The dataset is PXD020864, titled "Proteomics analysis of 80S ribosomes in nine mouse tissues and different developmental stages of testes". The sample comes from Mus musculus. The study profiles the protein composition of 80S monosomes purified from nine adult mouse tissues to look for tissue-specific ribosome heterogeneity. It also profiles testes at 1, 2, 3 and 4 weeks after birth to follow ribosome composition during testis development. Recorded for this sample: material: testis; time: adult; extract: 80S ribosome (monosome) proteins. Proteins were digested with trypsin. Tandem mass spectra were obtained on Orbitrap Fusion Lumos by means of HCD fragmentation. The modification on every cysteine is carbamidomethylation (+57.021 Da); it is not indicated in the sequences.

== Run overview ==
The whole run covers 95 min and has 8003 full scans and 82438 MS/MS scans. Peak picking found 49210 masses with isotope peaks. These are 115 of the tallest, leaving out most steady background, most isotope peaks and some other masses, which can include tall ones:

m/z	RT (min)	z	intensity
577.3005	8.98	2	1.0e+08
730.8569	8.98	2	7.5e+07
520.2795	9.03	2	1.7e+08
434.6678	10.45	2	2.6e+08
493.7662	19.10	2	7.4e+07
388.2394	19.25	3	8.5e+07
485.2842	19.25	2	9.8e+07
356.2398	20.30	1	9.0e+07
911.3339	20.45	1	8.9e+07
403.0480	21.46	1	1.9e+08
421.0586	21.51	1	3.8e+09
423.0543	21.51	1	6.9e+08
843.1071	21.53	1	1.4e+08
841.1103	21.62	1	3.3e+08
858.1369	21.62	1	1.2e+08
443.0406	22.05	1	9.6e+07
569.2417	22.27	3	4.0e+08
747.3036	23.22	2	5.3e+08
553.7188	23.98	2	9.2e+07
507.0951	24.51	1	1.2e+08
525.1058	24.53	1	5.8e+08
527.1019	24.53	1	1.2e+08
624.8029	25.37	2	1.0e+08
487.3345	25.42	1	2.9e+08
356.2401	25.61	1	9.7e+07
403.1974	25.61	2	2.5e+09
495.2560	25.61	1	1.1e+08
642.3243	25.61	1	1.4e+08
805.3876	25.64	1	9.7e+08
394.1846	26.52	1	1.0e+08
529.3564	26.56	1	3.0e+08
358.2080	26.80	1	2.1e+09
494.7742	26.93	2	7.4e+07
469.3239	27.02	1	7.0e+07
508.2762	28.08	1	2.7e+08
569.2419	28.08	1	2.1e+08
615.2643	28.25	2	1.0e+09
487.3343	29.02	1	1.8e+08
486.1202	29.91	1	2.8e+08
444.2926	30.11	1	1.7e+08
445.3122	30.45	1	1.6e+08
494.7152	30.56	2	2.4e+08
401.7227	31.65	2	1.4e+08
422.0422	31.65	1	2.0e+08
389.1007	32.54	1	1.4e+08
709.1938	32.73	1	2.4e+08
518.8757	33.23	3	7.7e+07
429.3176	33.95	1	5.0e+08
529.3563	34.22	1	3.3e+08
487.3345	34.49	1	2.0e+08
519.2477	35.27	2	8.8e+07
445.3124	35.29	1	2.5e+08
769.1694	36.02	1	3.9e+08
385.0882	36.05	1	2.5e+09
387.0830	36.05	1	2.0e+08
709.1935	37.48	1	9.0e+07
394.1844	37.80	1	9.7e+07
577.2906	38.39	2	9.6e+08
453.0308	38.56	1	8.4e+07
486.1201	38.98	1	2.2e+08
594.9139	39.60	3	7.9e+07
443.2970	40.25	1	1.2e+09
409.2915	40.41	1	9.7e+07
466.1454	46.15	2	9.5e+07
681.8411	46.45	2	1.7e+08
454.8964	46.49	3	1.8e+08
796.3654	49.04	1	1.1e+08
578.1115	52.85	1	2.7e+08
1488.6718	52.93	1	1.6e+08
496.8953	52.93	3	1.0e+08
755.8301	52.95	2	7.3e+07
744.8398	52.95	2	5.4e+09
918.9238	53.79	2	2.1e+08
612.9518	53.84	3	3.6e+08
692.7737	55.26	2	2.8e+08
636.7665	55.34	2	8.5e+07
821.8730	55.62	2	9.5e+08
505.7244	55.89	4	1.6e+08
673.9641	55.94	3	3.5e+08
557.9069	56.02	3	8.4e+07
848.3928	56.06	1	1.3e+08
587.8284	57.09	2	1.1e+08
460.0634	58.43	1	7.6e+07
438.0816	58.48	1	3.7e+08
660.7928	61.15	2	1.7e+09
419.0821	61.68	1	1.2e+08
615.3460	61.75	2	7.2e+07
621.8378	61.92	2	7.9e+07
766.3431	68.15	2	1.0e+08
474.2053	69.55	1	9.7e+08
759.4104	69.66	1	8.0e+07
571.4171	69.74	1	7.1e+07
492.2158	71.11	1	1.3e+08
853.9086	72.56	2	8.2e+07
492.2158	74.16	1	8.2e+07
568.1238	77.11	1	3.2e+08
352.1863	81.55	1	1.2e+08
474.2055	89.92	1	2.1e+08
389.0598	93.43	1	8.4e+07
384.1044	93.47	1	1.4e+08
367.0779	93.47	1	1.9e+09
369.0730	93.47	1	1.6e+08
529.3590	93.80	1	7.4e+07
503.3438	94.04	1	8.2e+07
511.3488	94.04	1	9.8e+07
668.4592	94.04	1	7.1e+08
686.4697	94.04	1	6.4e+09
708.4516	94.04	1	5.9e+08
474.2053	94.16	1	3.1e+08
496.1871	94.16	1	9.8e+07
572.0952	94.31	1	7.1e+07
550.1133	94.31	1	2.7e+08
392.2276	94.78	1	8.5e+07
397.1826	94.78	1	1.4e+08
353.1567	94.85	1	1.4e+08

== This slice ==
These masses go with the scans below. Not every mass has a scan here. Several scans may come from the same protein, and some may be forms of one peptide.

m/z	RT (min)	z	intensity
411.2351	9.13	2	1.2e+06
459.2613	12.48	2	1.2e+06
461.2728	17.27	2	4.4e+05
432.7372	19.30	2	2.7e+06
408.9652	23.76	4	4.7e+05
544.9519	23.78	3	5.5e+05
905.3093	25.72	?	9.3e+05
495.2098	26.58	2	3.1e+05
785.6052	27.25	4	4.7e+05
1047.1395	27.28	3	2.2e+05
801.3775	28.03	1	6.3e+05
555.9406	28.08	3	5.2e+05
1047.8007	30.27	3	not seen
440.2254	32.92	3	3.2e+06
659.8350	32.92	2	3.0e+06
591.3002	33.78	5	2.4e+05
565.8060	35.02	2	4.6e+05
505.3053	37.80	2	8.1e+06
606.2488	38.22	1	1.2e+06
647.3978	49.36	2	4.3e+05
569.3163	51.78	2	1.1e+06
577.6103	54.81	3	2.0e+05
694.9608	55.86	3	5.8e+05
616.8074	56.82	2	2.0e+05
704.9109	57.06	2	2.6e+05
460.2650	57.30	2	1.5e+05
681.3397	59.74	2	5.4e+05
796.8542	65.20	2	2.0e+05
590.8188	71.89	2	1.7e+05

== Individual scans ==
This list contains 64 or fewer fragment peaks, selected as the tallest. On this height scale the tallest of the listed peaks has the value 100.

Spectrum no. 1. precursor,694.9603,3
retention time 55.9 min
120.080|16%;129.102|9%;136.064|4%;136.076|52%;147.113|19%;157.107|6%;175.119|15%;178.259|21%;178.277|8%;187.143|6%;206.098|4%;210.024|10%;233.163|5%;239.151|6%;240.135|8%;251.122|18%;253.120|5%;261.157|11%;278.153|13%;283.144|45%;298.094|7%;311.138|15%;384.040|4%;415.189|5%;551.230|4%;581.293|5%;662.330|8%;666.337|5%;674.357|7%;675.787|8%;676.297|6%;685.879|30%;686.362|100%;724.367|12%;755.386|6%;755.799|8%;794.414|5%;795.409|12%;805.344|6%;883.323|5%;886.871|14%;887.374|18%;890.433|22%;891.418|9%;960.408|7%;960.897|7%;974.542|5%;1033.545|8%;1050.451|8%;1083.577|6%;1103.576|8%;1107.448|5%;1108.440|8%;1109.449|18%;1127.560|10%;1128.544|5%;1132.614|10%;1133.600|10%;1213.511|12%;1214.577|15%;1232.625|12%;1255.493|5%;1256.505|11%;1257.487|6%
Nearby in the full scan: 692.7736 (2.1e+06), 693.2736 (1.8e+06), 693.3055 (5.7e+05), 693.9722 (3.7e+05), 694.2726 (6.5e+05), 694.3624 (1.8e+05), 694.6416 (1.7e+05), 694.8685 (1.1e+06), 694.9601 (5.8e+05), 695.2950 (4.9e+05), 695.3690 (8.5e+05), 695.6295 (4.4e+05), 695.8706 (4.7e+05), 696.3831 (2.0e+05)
Peak annotations: 147.11 (y1), 278.15 (y2), 662.33 (y6), 890.43 (y8), 1050.45 (y9), 1213.51 (y10), 675.79 (y11^2), 755.80 (y12^2), 805.34 (y13^2), 886.87 (y14^2), 960.41 (y15^2), 311.14 (b2), 129.10 (y1-18), 283.14 (a2), 120.08 (imm F), 136.08 (imm Y), 887.37 (y14^2 iso1)
Suggested sequence: YFYVCHYCPMGNNVMK
Confidence in the match: secure, 99%
Source protein: Cysteine-rich secretory protein 2 (Crisp2, P16563)

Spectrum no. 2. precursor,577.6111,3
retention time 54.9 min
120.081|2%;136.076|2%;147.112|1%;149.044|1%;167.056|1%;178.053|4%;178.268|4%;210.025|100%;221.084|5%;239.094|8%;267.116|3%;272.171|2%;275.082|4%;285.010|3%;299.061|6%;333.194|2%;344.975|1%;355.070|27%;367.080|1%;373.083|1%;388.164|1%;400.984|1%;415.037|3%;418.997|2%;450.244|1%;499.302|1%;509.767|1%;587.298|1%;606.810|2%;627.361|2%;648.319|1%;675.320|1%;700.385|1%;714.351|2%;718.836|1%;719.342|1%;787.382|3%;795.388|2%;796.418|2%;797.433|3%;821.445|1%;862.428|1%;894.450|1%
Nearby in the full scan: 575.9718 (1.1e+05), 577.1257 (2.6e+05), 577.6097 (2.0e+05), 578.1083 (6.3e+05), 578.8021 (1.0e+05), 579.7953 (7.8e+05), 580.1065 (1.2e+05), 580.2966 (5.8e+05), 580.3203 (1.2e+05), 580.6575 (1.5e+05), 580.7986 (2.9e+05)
Peak annotations: 147.11 (y1), 450.24 (y4), 587.30 (y5), 700.39 (y6), 797.43 (y7), 606.81 (y12^2), 275.08 (b2), 388.16 (b3), 718.84 (b14-17^2), 120.08 (imm F), 719.34 (b14-17^2 iso1)
Suggested sequence: CNIMGPGGFPIHTAMK
Confidence in the match: probable, 90%
Source protein: 85/88 kDa calcium-independent phospholipase A2 (Pla2g6, P97819)

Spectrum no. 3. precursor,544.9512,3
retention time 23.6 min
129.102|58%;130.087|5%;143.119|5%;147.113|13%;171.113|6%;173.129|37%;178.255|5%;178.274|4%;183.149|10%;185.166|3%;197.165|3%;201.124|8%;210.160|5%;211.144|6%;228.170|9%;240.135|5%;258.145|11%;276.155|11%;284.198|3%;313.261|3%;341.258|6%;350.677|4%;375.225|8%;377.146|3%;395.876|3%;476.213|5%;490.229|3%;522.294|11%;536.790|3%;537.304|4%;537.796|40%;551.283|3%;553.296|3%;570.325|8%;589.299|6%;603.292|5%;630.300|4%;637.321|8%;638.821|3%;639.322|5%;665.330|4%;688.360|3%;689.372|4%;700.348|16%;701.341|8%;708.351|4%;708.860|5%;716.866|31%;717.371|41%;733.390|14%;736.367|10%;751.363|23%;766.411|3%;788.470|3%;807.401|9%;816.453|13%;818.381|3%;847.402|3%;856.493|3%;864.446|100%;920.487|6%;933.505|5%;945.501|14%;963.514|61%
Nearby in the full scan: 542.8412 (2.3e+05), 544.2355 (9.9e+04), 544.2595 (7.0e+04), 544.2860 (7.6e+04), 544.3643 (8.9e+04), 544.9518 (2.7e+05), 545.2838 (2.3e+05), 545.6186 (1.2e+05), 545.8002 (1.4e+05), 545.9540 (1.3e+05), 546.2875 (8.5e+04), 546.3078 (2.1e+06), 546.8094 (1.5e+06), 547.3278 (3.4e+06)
Peak annotations: 147.11 (y1), 603.29 (y5), 700.35 (y6), 350.68 (y6^2), 638.82 (y10^2), 688.36 (y11^2), 716.87 (y12^2), 201.12 (b2), 258.15 (b3), 933.51 (b8), 129.10 (y1-18), 130.09 (y1-17), 708.35 (y12-17^2), 240.14 (b3-18), 173.13 (a2), 717.37 (y12^2 iso1)
Suggested sequence: TVGVWRPHPPACQK
Confidence in the match: secure, 99%
Source protein: Zona pellucida sperm-binding protein 3 receptor (Zp3r, Q60736)

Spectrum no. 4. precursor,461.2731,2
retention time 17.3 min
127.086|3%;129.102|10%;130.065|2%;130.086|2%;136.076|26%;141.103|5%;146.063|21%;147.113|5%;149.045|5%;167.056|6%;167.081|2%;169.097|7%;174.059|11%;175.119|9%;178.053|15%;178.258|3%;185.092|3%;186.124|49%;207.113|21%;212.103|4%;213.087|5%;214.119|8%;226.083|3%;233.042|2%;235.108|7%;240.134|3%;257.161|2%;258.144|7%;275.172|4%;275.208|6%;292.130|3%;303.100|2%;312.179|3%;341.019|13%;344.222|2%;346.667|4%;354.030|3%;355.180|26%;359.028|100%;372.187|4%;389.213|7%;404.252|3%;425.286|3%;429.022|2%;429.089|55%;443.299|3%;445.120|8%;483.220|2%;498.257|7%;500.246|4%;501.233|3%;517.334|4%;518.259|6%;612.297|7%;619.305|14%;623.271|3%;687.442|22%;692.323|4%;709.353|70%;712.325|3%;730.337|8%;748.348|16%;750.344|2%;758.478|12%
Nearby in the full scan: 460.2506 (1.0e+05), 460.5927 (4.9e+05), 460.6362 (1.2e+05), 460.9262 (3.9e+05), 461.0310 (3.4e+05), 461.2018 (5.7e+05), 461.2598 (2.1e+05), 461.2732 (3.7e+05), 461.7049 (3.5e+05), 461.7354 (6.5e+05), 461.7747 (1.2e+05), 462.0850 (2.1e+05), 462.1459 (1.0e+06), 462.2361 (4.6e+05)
Peak annotations: 147.11 (y1), 275.21 (y2), 404.25 (y3), 517.33 (y4), 687.44 (y6), 344.22 (y6^2), 758.48 (y7), 235.11 (b2), 292.13 (b3), 129.10 (y1-18), 130.09 (y1-17), 207.11 (a2), 136.08 (imm Y)
Suggested sequence: YAGLLEKK
Confidence in the match: secure, 99%
Source protein: Platelet-activating factor acetylhydrolase IB subunit beta (Pafah1b1, P63005)

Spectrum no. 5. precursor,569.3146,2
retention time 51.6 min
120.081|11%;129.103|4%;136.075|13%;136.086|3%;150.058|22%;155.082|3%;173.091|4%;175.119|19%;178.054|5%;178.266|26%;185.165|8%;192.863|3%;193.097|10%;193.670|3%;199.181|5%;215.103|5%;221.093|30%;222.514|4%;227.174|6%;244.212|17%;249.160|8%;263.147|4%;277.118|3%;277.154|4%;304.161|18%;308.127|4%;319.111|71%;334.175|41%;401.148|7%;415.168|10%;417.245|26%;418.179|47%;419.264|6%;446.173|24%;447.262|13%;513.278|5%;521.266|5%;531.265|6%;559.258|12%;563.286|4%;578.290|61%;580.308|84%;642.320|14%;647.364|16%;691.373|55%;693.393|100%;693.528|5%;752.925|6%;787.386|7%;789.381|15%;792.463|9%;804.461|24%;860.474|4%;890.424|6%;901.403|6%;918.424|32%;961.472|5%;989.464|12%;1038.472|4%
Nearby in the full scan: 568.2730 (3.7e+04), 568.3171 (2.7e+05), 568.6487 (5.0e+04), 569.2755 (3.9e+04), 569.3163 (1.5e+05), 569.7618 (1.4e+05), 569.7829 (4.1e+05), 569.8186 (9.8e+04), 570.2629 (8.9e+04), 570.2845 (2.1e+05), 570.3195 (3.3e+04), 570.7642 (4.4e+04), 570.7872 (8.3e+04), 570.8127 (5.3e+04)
Peak annotations: 175.12 (y1), 521.27 (y5), 578.29 (y6), 691.37 (y7), 804.46 (y8), 221.09 (b2), 334.18 (b3), 447.26 (b4), 193.10 (a2), 419.26 (a4), 136.08 (imm Y)
Suggested sequence: GYLLIGSATSR
Confidence in the match: secure, 99%
Source protein: Zona pellucida sperm-binding protein 3 receptor (Zp3r, Q60736)

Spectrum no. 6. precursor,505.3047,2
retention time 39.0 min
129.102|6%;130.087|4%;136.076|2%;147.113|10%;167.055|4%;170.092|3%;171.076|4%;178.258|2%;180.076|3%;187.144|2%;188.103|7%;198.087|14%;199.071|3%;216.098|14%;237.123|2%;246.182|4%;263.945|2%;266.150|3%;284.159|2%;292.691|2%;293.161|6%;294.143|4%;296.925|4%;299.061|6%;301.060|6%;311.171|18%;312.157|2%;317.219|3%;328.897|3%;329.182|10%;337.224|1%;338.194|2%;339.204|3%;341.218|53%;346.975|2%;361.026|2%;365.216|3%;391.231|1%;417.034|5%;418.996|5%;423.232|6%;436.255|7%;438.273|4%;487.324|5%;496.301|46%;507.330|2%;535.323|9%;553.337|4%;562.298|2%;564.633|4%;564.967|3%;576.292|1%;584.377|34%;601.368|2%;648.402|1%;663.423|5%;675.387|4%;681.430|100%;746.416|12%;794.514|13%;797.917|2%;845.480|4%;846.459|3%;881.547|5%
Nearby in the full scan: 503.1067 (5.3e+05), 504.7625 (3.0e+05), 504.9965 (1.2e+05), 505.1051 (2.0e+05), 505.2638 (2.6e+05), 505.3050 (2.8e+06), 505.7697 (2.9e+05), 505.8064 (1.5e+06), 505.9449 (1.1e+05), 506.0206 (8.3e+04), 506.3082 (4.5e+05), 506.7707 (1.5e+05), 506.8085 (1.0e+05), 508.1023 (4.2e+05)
Peak annotations: 147.11 (y1), 246.18 (y2), 317.22 (y3), 487.32 (y5), 584.38 (y6), 292.69 (y6^2), 681.43 (y7), 341.22 (y7^2), 794.51 (y8), 881.55 (y9), 216.10 (b2), 329.18 (b3), 129.10 (y1-18), 130.09 (y1-17), 198.09 (b2-18), 199.07 (b2-17), 311.17 (b3-18), 312.16 (b3-17), 562.30 (b6-18), 675.39 (b7-18), 746.42 (b8-18), 845.48 (b9-18), 188.10 (a2), 496.30 (parent-18^2), 339.20 (int. PGLA), 365.22 (int. LPPG), 436.26 (int. PPGLA), 438.27 (int. PGLAV), 535.32 (int. PPGLAV)
Suggested sequence: QSLPPGLAVK
Confidence in the match: secure, 99%
Source protein: Large ribosomal subunit protein eL38 (Rpl38, Q9JJI8)

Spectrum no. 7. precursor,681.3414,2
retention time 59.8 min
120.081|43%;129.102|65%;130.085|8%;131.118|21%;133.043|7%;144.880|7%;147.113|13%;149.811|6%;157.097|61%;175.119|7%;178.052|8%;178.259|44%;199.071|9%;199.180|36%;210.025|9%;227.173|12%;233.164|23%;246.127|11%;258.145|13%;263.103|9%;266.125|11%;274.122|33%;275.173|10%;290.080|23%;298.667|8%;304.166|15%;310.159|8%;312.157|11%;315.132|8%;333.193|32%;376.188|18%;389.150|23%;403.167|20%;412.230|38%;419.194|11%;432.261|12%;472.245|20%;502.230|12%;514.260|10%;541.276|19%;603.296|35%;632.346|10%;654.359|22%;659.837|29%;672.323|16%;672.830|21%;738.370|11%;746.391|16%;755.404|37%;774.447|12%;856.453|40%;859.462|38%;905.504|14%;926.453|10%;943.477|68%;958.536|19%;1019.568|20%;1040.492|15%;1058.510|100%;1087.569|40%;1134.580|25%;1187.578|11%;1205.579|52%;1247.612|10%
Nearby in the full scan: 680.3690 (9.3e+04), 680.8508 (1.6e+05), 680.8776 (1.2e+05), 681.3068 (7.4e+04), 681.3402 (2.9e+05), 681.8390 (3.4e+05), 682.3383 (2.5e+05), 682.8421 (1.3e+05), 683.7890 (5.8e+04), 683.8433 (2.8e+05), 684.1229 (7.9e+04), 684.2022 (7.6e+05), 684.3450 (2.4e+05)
Peak annotations: 147.11 (y1), 275.17 (y2), 412.23 (y3), 541.28 (y4), 654.36 (y5), 755.40 (y6), 856.45 (y7), 943.48 (y8), 472.25 (y8^2), 1058.51 (y9), 1205.58 (y10), 603.30 (y10^2), 157.10 (b1), 304.17 (b2), 419.19 (b3), 130.09 (y1-17), 258.15 (y2-17), 738.37 (y6-17), 926.45 (y8-17), 1040.49 (y9-18), 1187.58 (y10-18), 129.10 (a1), 672.83 (parent-17^2), 263.10 (int. FD), 266.13 (int. HQ), 120.08 (imm F)
Suggested sequence: [+43.0058]-LFDSTTLEHQK
Confidence in the match: probable, 85%
Competing matches: other, outside chance, 15%
Source protein: Eukaryotic translation initiation factor 3 subunit I (Eif3i, Q9QZD9)

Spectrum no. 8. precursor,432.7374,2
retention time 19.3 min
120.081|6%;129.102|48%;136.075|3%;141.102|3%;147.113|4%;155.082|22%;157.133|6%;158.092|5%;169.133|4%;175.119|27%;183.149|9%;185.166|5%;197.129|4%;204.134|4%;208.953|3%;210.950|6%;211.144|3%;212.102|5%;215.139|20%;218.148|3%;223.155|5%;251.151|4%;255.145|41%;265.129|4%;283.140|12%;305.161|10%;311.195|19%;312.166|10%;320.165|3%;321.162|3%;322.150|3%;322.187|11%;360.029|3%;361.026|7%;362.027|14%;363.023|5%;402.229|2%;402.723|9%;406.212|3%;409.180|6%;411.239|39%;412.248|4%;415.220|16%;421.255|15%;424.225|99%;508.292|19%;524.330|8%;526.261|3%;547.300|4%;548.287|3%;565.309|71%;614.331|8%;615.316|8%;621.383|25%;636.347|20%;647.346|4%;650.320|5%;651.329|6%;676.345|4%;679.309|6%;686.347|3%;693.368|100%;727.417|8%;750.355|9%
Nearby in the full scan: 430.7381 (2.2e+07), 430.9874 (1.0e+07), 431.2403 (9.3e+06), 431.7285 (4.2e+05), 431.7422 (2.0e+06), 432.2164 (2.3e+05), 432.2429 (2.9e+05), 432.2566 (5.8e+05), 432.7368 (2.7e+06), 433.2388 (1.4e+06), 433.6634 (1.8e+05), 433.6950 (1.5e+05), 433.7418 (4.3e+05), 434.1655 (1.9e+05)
Peak annotations: 175.12 (y1), 322.19 (y2), 421.26 (y3), 508.29 (y4), 565.31 (y5), 636.35 (y6), 693.37 (y7), 158.09 (y1-17), 305.16 (y2-17), 547.30 (y5-18), 548.29 (y5-17), 676.35 (y7-17), 212.10 (b2-17), 283.14 (b3-17), 526.26 (b6-17), 424.23 (parent-17^2), 120.08 (imm F)
Suggested sequence: [+43.0058]-KGAGSVFR
Confidence in the match: probable, 90%
Source protein: Large ribosomal subunit protein uL2 (Rpl8, P62918)

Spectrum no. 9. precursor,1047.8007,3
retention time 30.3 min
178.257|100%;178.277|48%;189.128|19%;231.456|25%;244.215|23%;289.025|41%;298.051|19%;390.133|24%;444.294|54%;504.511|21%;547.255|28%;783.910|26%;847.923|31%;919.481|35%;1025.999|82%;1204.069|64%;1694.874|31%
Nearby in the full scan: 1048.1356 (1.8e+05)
Peak annotations: 783.91 (y14^2), 1694.87 (y16), 847.92 (y16^2), 1026.00 (y20^2), 1204.07 (y23^2), 390.13 (b3)
Suggested sequence: MEEESGAPCVPSGN[+0.9840]GAPGPKGEERPTQNEK picked at isotope +1
Confidence in the match: uncertain, 60%
Competing matches: other, uncertain, 40%
Source protein: Heterogeneous nuclear ribonucleoprotein M (Hnrnpm, Q9D0E1), if the peptide is right

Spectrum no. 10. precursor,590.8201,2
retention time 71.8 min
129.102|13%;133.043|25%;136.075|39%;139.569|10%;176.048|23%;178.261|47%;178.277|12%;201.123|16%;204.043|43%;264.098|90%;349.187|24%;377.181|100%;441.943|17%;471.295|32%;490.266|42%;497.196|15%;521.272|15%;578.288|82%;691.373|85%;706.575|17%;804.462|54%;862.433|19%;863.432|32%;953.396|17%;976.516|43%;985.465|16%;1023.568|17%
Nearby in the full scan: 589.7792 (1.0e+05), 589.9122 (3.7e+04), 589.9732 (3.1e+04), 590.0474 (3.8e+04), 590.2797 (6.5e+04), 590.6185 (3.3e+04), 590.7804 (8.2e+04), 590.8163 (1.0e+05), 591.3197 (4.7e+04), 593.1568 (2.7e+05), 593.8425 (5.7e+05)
Relative to scan 5, the neutral mass is about 43.01 Da heavier. The peaks in common include that scan's y5, y6, y7 and y8. Shifted by that mass: that scan's b2 to 264.10, b3 to 377.18, b4 to 490.27.
Peak annotations: 521.27 (y5), 578.29 (y6), 691.37 (y7), 804.46 (y8), 264.10 (b2), 377.18 (b3), 490.27 (b4), 349.19 (a3), 136.08 (imm Y)
Suggested sequence: [+43.0058]-GYLLIGSATSR
Confidence in the match: probable, 90%
Source protein: Zona pellucida sperm-binding protein 3 receptor (Zp3r, Q60736)

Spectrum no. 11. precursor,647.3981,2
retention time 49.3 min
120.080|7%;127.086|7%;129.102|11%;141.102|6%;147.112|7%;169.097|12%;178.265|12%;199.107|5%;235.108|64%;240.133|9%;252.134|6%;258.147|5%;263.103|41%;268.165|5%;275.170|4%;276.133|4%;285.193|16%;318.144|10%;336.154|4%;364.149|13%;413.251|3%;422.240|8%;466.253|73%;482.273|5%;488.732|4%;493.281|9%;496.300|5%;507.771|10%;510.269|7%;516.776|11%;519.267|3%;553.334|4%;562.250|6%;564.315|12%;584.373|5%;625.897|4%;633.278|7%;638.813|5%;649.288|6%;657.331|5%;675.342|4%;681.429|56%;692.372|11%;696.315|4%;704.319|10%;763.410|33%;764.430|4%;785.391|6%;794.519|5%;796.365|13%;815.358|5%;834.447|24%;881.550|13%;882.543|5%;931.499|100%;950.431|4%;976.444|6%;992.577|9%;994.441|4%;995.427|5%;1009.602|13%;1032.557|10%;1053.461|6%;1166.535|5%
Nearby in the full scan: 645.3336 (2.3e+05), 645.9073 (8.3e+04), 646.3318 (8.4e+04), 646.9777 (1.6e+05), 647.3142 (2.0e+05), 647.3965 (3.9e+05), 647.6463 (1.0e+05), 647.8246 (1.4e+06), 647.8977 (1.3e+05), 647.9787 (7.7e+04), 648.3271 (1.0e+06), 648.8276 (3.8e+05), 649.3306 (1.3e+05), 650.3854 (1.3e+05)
Relative to scan 6, this peptide measures about 284.19 Da heavier. Recurring here: scan 6's y1, y6, y7, y8 and y9.
Peak annotations: 147.11 (y1), 584.37 (y6), 681.43 (y7), 794.52 (y8), 881.55 (y9), 1009.60 (y10), 285.19 (b2), 413.25 (b3), 129.10 (y1-18), 992.58 (y10-17), 496.30 (y10-18^2), 268.17 (b2-17), 482.27 (b4-18)
Suggested sequence: LK[+43.0058]QSLPPGLAVK
Confidence in the match: probable, 90%
Source protein: Large ribosomal subunit protein eL38 (Rpl38, Q9JJI8)

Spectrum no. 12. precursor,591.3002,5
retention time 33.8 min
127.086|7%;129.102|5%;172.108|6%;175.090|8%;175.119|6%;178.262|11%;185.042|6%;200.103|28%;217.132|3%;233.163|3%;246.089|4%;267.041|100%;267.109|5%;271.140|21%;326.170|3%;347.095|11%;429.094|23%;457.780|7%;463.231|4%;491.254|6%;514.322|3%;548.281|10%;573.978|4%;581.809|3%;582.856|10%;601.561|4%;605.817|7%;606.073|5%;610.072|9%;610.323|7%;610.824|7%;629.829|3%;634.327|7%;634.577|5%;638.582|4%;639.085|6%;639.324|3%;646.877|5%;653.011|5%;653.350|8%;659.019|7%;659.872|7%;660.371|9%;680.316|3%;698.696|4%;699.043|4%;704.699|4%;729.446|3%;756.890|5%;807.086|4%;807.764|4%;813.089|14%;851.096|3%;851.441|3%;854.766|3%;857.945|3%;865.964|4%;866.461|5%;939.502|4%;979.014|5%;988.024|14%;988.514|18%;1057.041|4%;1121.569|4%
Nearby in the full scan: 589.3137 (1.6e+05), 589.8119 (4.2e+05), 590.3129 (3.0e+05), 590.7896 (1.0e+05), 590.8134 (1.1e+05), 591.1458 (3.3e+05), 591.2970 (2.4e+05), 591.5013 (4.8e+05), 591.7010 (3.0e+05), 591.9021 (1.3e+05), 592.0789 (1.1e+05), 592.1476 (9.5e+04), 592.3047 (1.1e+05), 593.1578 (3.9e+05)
Peak annotations: 175.12 (y1), 729.45 (y6), 457.78 (y8^2), 514.32 (y9^2), 582.86 (y10^2), 646.88 (y11^2), 865.96 (y16^2), 939.50 (y17^2), 988.02 (y18^2), 659.02 (y18^3), 704.70 (y19^3), 813.09 (y22^3), 851.10 (y23^3), 200.10 (b2), 271.14 (b3), 680.32 (b19^3), 979.01 (y18-18^2), 172.11 (a2), 326.17 (int. PVE), 463.23 (int. PVEH), 866.46 (y16^2 iso1)
Suggested sequence: [+43.0058]-GVAMNPVEHPFGGGNH[+15.9949]QHIGKPSTIRR
Confidence in the match: outside chance, 35%
Competing matches: other, favoured, 65%
Source protein: Large ribosomal subunit protein uL2 (Rpl8, P62918), if the peptide is right

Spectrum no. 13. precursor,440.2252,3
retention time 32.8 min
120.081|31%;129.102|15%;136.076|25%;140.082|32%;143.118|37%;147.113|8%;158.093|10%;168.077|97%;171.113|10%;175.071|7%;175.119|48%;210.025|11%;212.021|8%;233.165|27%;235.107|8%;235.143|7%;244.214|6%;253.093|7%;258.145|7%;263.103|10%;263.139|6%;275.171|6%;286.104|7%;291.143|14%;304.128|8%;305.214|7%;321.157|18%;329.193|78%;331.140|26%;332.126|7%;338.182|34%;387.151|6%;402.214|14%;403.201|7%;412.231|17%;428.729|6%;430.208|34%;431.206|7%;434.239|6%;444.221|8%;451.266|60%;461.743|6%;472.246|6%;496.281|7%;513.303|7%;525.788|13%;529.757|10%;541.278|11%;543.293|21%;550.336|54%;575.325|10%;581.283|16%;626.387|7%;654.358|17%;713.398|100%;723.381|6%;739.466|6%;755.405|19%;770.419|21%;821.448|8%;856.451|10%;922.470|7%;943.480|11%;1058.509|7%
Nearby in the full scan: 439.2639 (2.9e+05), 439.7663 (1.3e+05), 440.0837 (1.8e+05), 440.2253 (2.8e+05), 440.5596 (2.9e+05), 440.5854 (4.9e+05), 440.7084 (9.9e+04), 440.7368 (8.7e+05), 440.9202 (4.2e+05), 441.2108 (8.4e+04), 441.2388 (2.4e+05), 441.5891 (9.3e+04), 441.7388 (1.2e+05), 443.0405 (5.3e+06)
Against scan 7, the neutral mass is about 43.01 Da lighter. Recurring here: scan 7's y3, y4, y5, y6, y7, y8, y8^2 and y9.
Peak annotations: 147.11 (y1), 275.17 (y2), 412.23 (y3), 541.28 (y4), 654.36 (y5), 755.41 (y6), 856.45 (y7), 428.73 (y7^2), 943.48 (y8), 472.25 (y8^2), 1058.51 (y9), 529.76 (y9^2), 129.10 (y1-18), 258.15 (y2-17), 233.17 (a2), 120.08 (imm F)
Suggested sequence: LFDSTTLEHQK
Confidence in the match: secure, 99%
Source protein: Eukaryotic translation initiation factor 3 subunit I (Eif3i, Q9QZD9)
Probably mixed in: GIVKDIIHDPGR (3+, m/z 440.58): 171.11 (b2), 175.12 (y1), 329.19 (y3), 444.22 (y4), 513.30 (b5), 581.28 (y5), 626.39 (b6), 739.47 (b7), 922.47 (y8)

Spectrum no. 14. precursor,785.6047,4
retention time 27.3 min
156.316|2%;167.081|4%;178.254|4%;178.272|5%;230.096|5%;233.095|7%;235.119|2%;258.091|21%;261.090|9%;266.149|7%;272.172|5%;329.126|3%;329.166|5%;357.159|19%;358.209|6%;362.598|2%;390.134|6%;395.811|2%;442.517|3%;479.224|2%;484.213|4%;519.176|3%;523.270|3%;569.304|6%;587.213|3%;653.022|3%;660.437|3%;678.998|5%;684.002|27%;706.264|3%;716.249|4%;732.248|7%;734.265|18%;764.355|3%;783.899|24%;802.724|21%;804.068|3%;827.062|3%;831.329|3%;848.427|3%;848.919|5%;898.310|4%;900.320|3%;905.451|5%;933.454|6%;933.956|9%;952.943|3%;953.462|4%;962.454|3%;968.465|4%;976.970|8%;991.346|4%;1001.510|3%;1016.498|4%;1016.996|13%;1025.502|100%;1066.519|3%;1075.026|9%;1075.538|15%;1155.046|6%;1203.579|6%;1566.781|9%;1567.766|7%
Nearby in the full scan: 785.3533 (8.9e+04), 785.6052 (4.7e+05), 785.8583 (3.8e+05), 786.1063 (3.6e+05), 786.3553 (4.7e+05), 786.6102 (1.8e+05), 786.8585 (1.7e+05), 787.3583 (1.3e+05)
Peak annotations: 1001.51 (y8), 1566.78 (y14), 783.90 (y14^2), 933.45 (y18^2), 976.97 (y19^2), 1025.50 (y20^2), 684.00 (y20^3), 1075.03 (y21^2), 1155.05 (y22^2), 1203.58 (y23^2), 802.72 (y23^3), 261.09 (b2), 390.13 (b3), 519.18 (b4), 734.27 (b7), 831.33 (b8), 991.35 (b9), 968.47 (y19-17^2), 1016.50 (y20-18^2), 1017.00 (y20-17^2), 1066.52 (y21-17^2), 716.25 (b7-18), 233.10 (a2), 230.10 (int. PC-28), 258.09 (int. PC), 329.13 (int. APC), 357.16 (int. PCV), 484.21 (int. PSGNGA), 933.96 (y18^2 iso1)
Suggested sequence: MEEESGAPCVPSGNGAPGPKGEERPTQNEK
Confidence in the match: probable, 90%
Source protein: Heterogeneous nuclear ribonucleoprotein M (Hnrnpm, Q9D0E1)

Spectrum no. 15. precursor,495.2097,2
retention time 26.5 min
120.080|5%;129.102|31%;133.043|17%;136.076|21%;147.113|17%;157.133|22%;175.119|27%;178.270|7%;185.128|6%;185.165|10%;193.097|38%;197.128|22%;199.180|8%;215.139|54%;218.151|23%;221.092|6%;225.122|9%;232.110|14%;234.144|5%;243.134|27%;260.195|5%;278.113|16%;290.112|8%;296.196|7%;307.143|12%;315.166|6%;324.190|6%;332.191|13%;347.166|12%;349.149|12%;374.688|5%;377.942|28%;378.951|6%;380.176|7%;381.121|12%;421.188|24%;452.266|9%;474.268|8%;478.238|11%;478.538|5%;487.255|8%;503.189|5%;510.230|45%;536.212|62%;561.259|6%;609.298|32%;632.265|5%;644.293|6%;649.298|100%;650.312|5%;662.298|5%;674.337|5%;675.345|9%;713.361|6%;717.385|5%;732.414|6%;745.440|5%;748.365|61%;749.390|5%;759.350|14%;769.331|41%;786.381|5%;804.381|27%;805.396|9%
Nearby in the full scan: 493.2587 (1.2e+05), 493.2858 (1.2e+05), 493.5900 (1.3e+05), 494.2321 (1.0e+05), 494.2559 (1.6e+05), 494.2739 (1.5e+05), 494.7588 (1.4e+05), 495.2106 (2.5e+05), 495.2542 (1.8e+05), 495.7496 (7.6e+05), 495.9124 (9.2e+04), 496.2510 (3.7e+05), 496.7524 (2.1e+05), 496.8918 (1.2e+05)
Peak annotations: 175.12 (y1), 347.17 (y3), 510.23 (y4), 609.30 (y5), 769.33 (y6), 221.09 (b2), 381.12 (b3), 193.10 (a2), 133.04 (imm C(cam)), 136.08 (imm Y)
Suggested sequence: GYCVYGDR
Confidence in the match: secure, 99%
Source protein: Isoform 2 of E3 ubiquitin-protein ligase makorin-1 (Mkrn1, Q9QXP6-2) (or a close relative)
Probably mixed in: ELVLDNCK (2+, m/z 495.75): 147.11 (y1), 243.13 (b2), 307.14 (y2), 421.19 (y3), 536.21 (y4), 649.30 (y5), 748.37 (y6)

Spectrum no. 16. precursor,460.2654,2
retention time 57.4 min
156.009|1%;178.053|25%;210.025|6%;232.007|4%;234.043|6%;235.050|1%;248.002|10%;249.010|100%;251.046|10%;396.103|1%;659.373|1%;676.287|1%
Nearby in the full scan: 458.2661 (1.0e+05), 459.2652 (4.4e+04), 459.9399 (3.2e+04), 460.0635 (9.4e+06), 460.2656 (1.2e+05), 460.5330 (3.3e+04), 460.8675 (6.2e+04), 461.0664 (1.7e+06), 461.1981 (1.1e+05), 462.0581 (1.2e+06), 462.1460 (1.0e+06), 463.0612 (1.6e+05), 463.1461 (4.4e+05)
Peak annotations: 659.37 (y5)
Suggested sequence: LFLEIER
Confidence in the match: uncertain, 60%
Competing matches: other, uncertain, 40%
Source protein: Zona pellucida sperm-binding protein 3 receptor (Zp3r, Q60736), if the peptide is right

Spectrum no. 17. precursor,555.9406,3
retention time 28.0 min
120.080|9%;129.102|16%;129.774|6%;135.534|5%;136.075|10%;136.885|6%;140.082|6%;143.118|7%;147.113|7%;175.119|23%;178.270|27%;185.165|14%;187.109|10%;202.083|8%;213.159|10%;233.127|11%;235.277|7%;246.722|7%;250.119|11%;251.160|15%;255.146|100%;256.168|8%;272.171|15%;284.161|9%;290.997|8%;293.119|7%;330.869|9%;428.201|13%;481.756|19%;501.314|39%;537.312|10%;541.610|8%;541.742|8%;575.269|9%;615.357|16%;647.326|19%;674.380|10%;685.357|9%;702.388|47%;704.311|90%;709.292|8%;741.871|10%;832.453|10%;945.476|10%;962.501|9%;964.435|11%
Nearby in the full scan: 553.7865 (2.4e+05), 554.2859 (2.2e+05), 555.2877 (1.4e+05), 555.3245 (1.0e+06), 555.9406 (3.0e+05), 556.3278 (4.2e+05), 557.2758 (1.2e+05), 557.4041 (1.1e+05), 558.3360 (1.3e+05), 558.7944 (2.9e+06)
Peak annotations: 175.12 (y1), 501.31 (y4), 251.16 (y4^2), 615.36 (y5), 702.39 (y6), 962.50 (y8), 481.76 (y8^2), 428.20 (b4), 575.27 (b5), 704.31 (b6), 964.44 (b8), 685.36 (y6-17), 945.48 (y8-17), 202.08 (int. SN), 120.08 (imm F), 136.08 (imm Y)
Suggested sequence: [+43.0058]-GGNRFEPYSNPTKR
Confidence in the match: favoured, 80%
Competing matches: other, outside chance, 20%
Source protein: Heterogeneous nuclear ribonucleoprotein M (Hnrnpm, Q9D0E1), if the peptide is right

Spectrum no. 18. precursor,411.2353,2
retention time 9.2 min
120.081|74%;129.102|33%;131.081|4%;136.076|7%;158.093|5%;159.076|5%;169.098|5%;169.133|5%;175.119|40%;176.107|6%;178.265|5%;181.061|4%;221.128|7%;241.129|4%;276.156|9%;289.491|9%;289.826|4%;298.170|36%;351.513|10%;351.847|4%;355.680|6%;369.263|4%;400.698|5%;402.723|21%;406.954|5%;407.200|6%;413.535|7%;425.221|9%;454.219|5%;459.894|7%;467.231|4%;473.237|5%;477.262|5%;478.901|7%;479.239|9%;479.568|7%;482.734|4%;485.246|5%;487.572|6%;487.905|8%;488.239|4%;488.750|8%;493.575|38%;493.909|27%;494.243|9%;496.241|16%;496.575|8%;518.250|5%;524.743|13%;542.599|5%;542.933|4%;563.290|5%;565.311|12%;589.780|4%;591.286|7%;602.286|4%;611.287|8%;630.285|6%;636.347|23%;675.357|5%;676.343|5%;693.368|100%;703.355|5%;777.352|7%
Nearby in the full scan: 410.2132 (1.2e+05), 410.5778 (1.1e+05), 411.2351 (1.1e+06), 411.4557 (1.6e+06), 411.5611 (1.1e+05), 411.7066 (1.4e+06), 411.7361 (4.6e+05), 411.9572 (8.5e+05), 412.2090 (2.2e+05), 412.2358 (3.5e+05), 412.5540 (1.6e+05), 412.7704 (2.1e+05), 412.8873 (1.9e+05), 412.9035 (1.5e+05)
Against scan 8, the neutral mass is about 43.00 Da lighter. Recurring here: scan 8's y1, y5, y6 and y7.
Peak annotations: 175.12 (y1), 565.31 (y5), 636.35 (y6), 693.37 (y7), 158.09 (y1-17), 675.36 (y7-18), 676.34 (y7-17), 169.10 (b2-17), 402.72 (parent-17^2), 120.08 (imm F)
Suggested sequence: KGAGSVFR
Confidence in the match: secure, 99%
Source protein: Large ribosomal subunit protein uL2 (Rpl8, P62918)

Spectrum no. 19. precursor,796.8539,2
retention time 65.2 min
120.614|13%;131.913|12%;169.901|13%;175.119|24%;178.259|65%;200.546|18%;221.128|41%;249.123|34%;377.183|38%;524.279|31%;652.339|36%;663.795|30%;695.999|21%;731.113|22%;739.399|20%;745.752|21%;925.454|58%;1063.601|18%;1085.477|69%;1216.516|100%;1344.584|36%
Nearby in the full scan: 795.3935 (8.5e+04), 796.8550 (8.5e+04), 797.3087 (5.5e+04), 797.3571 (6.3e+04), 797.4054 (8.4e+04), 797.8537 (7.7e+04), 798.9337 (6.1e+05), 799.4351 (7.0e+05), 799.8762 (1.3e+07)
Peak annotations: 175.12 (y1), 524.28 (y4), 652.34 (y5), 925.45 (y7), 1085.48 (y8), 1216.52 (y9), 1344.58 (y10), 249.12 (b2), 377.18 (b3), 663.80 (y10-18^2), 221.13 (a2)
Suggested sequence: TFQMCCLQSYVR
Confidence in the match: secure, 99%
Source protein: Beta-defensin 19 (Defb19, Q8K3I8)

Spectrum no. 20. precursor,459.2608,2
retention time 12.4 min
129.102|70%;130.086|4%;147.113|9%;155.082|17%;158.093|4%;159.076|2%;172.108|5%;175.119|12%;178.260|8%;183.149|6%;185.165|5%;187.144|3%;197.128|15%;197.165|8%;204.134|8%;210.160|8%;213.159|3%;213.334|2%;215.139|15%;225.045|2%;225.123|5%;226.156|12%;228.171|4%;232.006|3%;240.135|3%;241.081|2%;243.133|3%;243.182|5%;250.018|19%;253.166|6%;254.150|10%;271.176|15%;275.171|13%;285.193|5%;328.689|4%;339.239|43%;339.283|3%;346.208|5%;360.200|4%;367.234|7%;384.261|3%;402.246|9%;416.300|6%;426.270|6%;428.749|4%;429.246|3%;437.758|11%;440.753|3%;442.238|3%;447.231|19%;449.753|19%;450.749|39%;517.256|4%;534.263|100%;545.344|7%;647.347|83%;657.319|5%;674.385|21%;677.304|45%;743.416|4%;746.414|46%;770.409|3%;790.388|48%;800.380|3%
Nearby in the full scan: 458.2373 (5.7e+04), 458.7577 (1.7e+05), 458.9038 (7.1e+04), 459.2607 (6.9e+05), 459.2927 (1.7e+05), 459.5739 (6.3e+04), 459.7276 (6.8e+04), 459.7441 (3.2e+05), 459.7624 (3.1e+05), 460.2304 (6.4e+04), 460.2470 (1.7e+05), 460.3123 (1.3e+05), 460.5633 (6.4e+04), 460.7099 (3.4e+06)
Peak annotations: 175.12 (y1), 360.20 (y3), 447.23 (y4), 534.26 (y5), 647.35 (y6), 746.41 (y7), 172.11 (b1), 271.18 (b2), 384.26 (b3), 158.09 (y1-17), 253.17 (b2-18), 254.15 (b2-17), 367.23 (b3-17), 243.18 (a2), 450.75 (parent-17^2), 159.08 (int. SA), 185.17 (int. VI-28), 213.16 (int. VI)
Suggested sequence: [+43.0058]-KVISSANR
Confidence in the match: probable, 85%
Competing matches: other, outside chance, 15%
Source protein: Large ribosomal subunit protein uL2 (Rpl8, P62918)

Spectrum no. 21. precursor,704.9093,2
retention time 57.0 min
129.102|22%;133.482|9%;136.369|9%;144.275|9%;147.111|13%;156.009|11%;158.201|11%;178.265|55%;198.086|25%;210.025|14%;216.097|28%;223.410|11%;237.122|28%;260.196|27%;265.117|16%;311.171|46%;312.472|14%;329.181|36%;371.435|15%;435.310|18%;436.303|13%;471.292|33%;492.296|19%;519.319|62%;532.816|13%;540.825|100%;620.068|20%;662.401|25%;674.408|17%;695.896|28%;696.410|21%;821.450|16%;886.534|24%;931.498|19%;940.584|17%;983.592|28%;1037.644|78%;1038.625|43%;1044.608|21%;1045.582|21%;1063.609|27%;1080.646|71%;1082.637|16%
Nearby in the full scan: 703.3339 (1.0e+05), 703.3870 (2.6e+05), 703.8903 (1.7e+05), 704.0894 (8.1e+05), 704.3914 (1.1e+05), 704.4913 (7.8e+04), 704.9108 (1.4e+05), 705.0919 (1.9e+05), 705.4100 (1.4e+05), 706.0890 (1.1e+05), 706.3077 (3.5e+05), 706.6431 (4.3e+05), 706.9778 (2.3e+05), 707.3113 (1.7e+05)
Compared with scan 6, this peptide measures about 399.21 Da heavier. Shared peaks include scan 6's b2, b3 and y1. Shifted by that mass, divided by the ion's charge: scan 6's y5 to 886.53 (y8 here), y6 to 983.59 (y9 here), y6^2 to 492.30 (y9^2 here), y7 to 1080.65 (y10 here), y7^2 to 540.83 (y10^2 here).
Peak annotations: 147.11 (y1), 260.20 (y2), 886.53 (y8), 983.59 (y9), 492.30 (y9^2), 1080.65 (y10), 540.83 (y10^2), 216.10 (b2), 329.18 (b3), 129.10 (y1-18), 1063.61 (y10-17), 198.09 (b2-18), 311.17 (b3-18), 695.90 (parent-18^2)
Suggested sequence: QSLPPGLAVK[+43.0058]DLK
Confidence in the match: probable, 85%
Competing matches: other, outside chance, 15%
Source protein: Large ribosomal subunit protein eL38 (Rpl38, Q9JJI8)

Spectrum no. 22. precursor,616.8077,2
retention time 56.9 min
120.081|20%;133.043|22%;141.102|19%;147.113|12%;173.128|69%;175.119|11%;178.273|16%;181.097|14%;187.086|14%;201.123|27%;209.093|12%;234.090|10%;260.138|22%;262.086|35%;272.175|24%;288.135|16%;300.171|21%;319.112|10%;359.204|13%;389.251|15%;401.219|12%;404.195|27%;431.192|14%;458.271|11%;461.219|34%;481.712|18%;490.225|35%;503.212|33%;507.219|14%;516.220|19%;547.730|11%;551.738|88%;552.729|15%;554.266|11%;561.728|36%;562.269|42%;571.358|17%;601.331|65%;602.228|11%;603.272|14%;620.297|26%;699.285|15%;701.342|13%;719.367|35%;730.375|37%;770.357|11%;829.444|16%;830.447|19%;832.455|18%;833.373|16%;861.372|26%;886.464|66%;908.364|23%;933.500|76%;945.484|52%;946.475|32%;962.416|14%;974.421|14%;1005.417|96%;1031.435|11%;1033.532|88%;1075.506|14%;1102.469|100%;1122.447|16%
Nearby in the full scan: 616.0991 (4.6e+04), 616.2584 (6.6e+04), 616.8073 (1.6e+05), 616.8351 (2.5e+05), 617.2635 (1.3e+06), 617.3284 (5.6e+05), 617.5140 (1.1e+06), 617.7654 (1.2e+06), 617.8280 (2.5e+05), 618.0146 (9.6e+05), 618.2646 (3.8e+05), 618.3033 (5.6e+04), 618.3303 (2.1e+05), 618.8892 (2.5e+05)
Peak annotations: 175.12 (y1), 272.18 (y2), 359.20 (y3), 458.27 (y4), 571.36 (y5), 830.45 (y7), 945.48 (y8), 288.14 (b2), 260.14 (a2), 133.04 (imm C(cam))
Suggested sequence: TWDCVLVSPR
Confidence in the match: probable, 90%
Source protein: 85/88 kDa calcium-independent phospholipase A2 (Pla2g6, P97819)
Probably mixed in: LWTLVSEQTR (2+, m/z 616.83): 300.17 (b2), 401.22 (b3), 620.30 (y5), 719.37 (y6), 829.44 (b7), 832.46 (y7), 933.50 (y8)

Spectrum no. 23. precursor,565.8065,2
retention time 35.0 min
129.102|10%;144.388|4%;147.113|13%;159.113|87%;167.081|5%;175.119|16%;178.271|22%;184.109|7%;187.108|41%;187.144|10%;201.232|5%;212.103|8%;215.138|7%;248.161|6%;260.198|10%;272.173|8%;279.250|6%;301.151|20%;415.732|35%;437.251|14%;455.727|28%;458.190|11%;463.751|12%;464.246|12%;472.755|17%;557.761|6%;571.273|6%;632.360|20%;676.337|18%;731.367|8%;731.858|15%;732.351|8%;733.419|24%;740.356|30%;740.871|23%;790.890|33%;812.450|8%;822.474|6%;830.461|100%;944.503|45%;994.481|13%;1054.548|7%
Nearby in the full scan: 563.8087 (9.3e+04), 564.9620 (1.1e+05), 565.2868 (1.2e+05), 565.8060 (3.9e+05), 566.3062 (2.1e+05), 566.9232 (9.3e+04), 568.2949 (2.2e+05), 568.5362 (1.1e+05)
Peak annotations: 147.11 (y1), 260.20 (y2), 632.36 (y6), 830.46 (y8), 415.73 (y8^2), 944.50 (y9), 472.76 (y9^2), 187.11 (b2), 301.15 (b3), 129.10 (y1-18), 812.45 (y8-18), 463.75 (y9-18^2), 464.25 (y9-17^2), 159.11 (a2), 184.11 (int. NP-28), 212.10 (int. NP), 458.19 (int. PTGSD), 571.27 (int. PTGSDI)
Suggested sequence: SVNPTGSDILK
Confidence in the match: secure, 99%
Source protein: Cysteine-rich secretory protein 2 (Crisp2, P16563)

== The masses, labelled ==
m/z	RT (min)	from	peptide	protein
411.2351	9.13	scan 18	KGAGSVFR	Rpl8
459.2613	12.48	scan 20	[+43.0058]-KVISSANR	Rpl8
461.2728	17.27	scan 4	YAGLLEKK	Pafah1b1
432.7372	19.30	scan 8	[+43.0058]-KGAGSVFR	Rpl8
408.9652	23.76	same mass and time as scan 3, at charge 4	TVGVWRPHPPACQK	Zp3r
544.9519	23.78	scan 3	TVGVWRPHPPACQK	Zp3r
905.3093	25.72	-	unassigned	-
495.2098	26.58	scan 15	GYCVYGDR	Mkrn1 (or a close relative)
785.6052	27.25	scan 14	MEEESGAPCVPSGNGAPGPKGEERPTQNEK	Hnrnpm
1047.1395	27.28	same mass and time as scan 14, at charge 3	MEEESGAPCVPSGNGAPGPKGEERPTQNEK	Hnrnpm
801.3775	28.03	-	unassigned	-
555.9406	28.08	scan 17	[+43.0058]-GGNRFEPYSNPTKR (uncertain)	Hnrnpm, if the peptide is right
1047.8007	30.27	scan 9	MEEESGAPCVPSGN[+0.9840]GAPGPKGEERPTQNEK picked at isotope +1 (uncertain)	Hnrnpm, if the peptide is right
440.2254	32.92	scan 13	LFDSTTLEHQK	Eif3i
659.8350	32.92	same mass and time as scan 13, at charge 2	LFDSTTLEHQK	Eif3i
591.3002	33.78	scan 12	[+43.0058]-GVAMNPVEHPFGGGNH[+15.9949]QHIGKPSTIRR (only a guess)	Rpl8, if the peptide is right
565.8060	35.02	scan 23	SVNPTGSDILK	Crisp2
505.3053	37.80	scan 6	QSLPPGLAVK	Rpl38
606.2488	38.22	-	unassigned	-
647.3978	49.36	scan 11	LK[+43.0058]QSLPPGLAVK	Rpl38
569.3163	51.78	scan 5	GYLLIGSATSR	Zp3r
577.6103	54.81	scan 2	CNIMGPGGFPIHTAMK	Pla2g6
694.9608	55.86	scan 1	YFYVCHYCPMGNNVMK	Crisp2
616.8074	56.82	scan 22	TWDCVLVSPR	Pla2g6
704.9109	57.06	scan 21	QSLPPGLAVK[+43.0058]DLK	Rpl38
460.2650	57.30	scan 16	LFLEIER (uncertain)	Zp3r, if the peptide is right
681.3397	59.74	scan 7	[+43.0058]-LFDSTTLEHQK	Eif3i
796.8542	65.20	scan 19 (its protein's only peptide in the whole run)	TFQMCCLQSYVR	Defb19 (rests on one peptide)
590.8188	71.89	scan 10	[+43.0058]-GYLLIGSATSR	Zp3r

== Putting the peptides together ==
- Scans 1 and 23: 2 peptides of Cysteine-rich secretory protein 2 (Crisp2, P16563). These scans cover residues 51-61 and 163-178 of its 243 residues.
- Scans 2 and 22: 2 peptides of 85/88 kDa calcium-independent phospholipase A2 (Pla2g6, P97819). These scans cover residues 54-63 and 246-261 of its 807 residues.
- Scans 3, 5 and 10: 2 peptides of Zona pellucida sperm-binding protein 3 receptor (Zp3r, Q60736). These scans cover residues 126-136 and 207-220 of its 579 residues. Scan 16 may belong here too.
- Scans 6, 11 and 21: 3 peptides of Large ribosomal subunit protein eL38 (Rpl38, Q9JJI8). These scans cover residues 56-70 of its 70 residues.
- Scans 8, 18 and 20: 2 peptides of Large ribosomal subunit protein uL2 (Rpl8, P62918). These scans cover residues 10-17 and 156-163 of its 257 residues. Scan 12 may belong here too.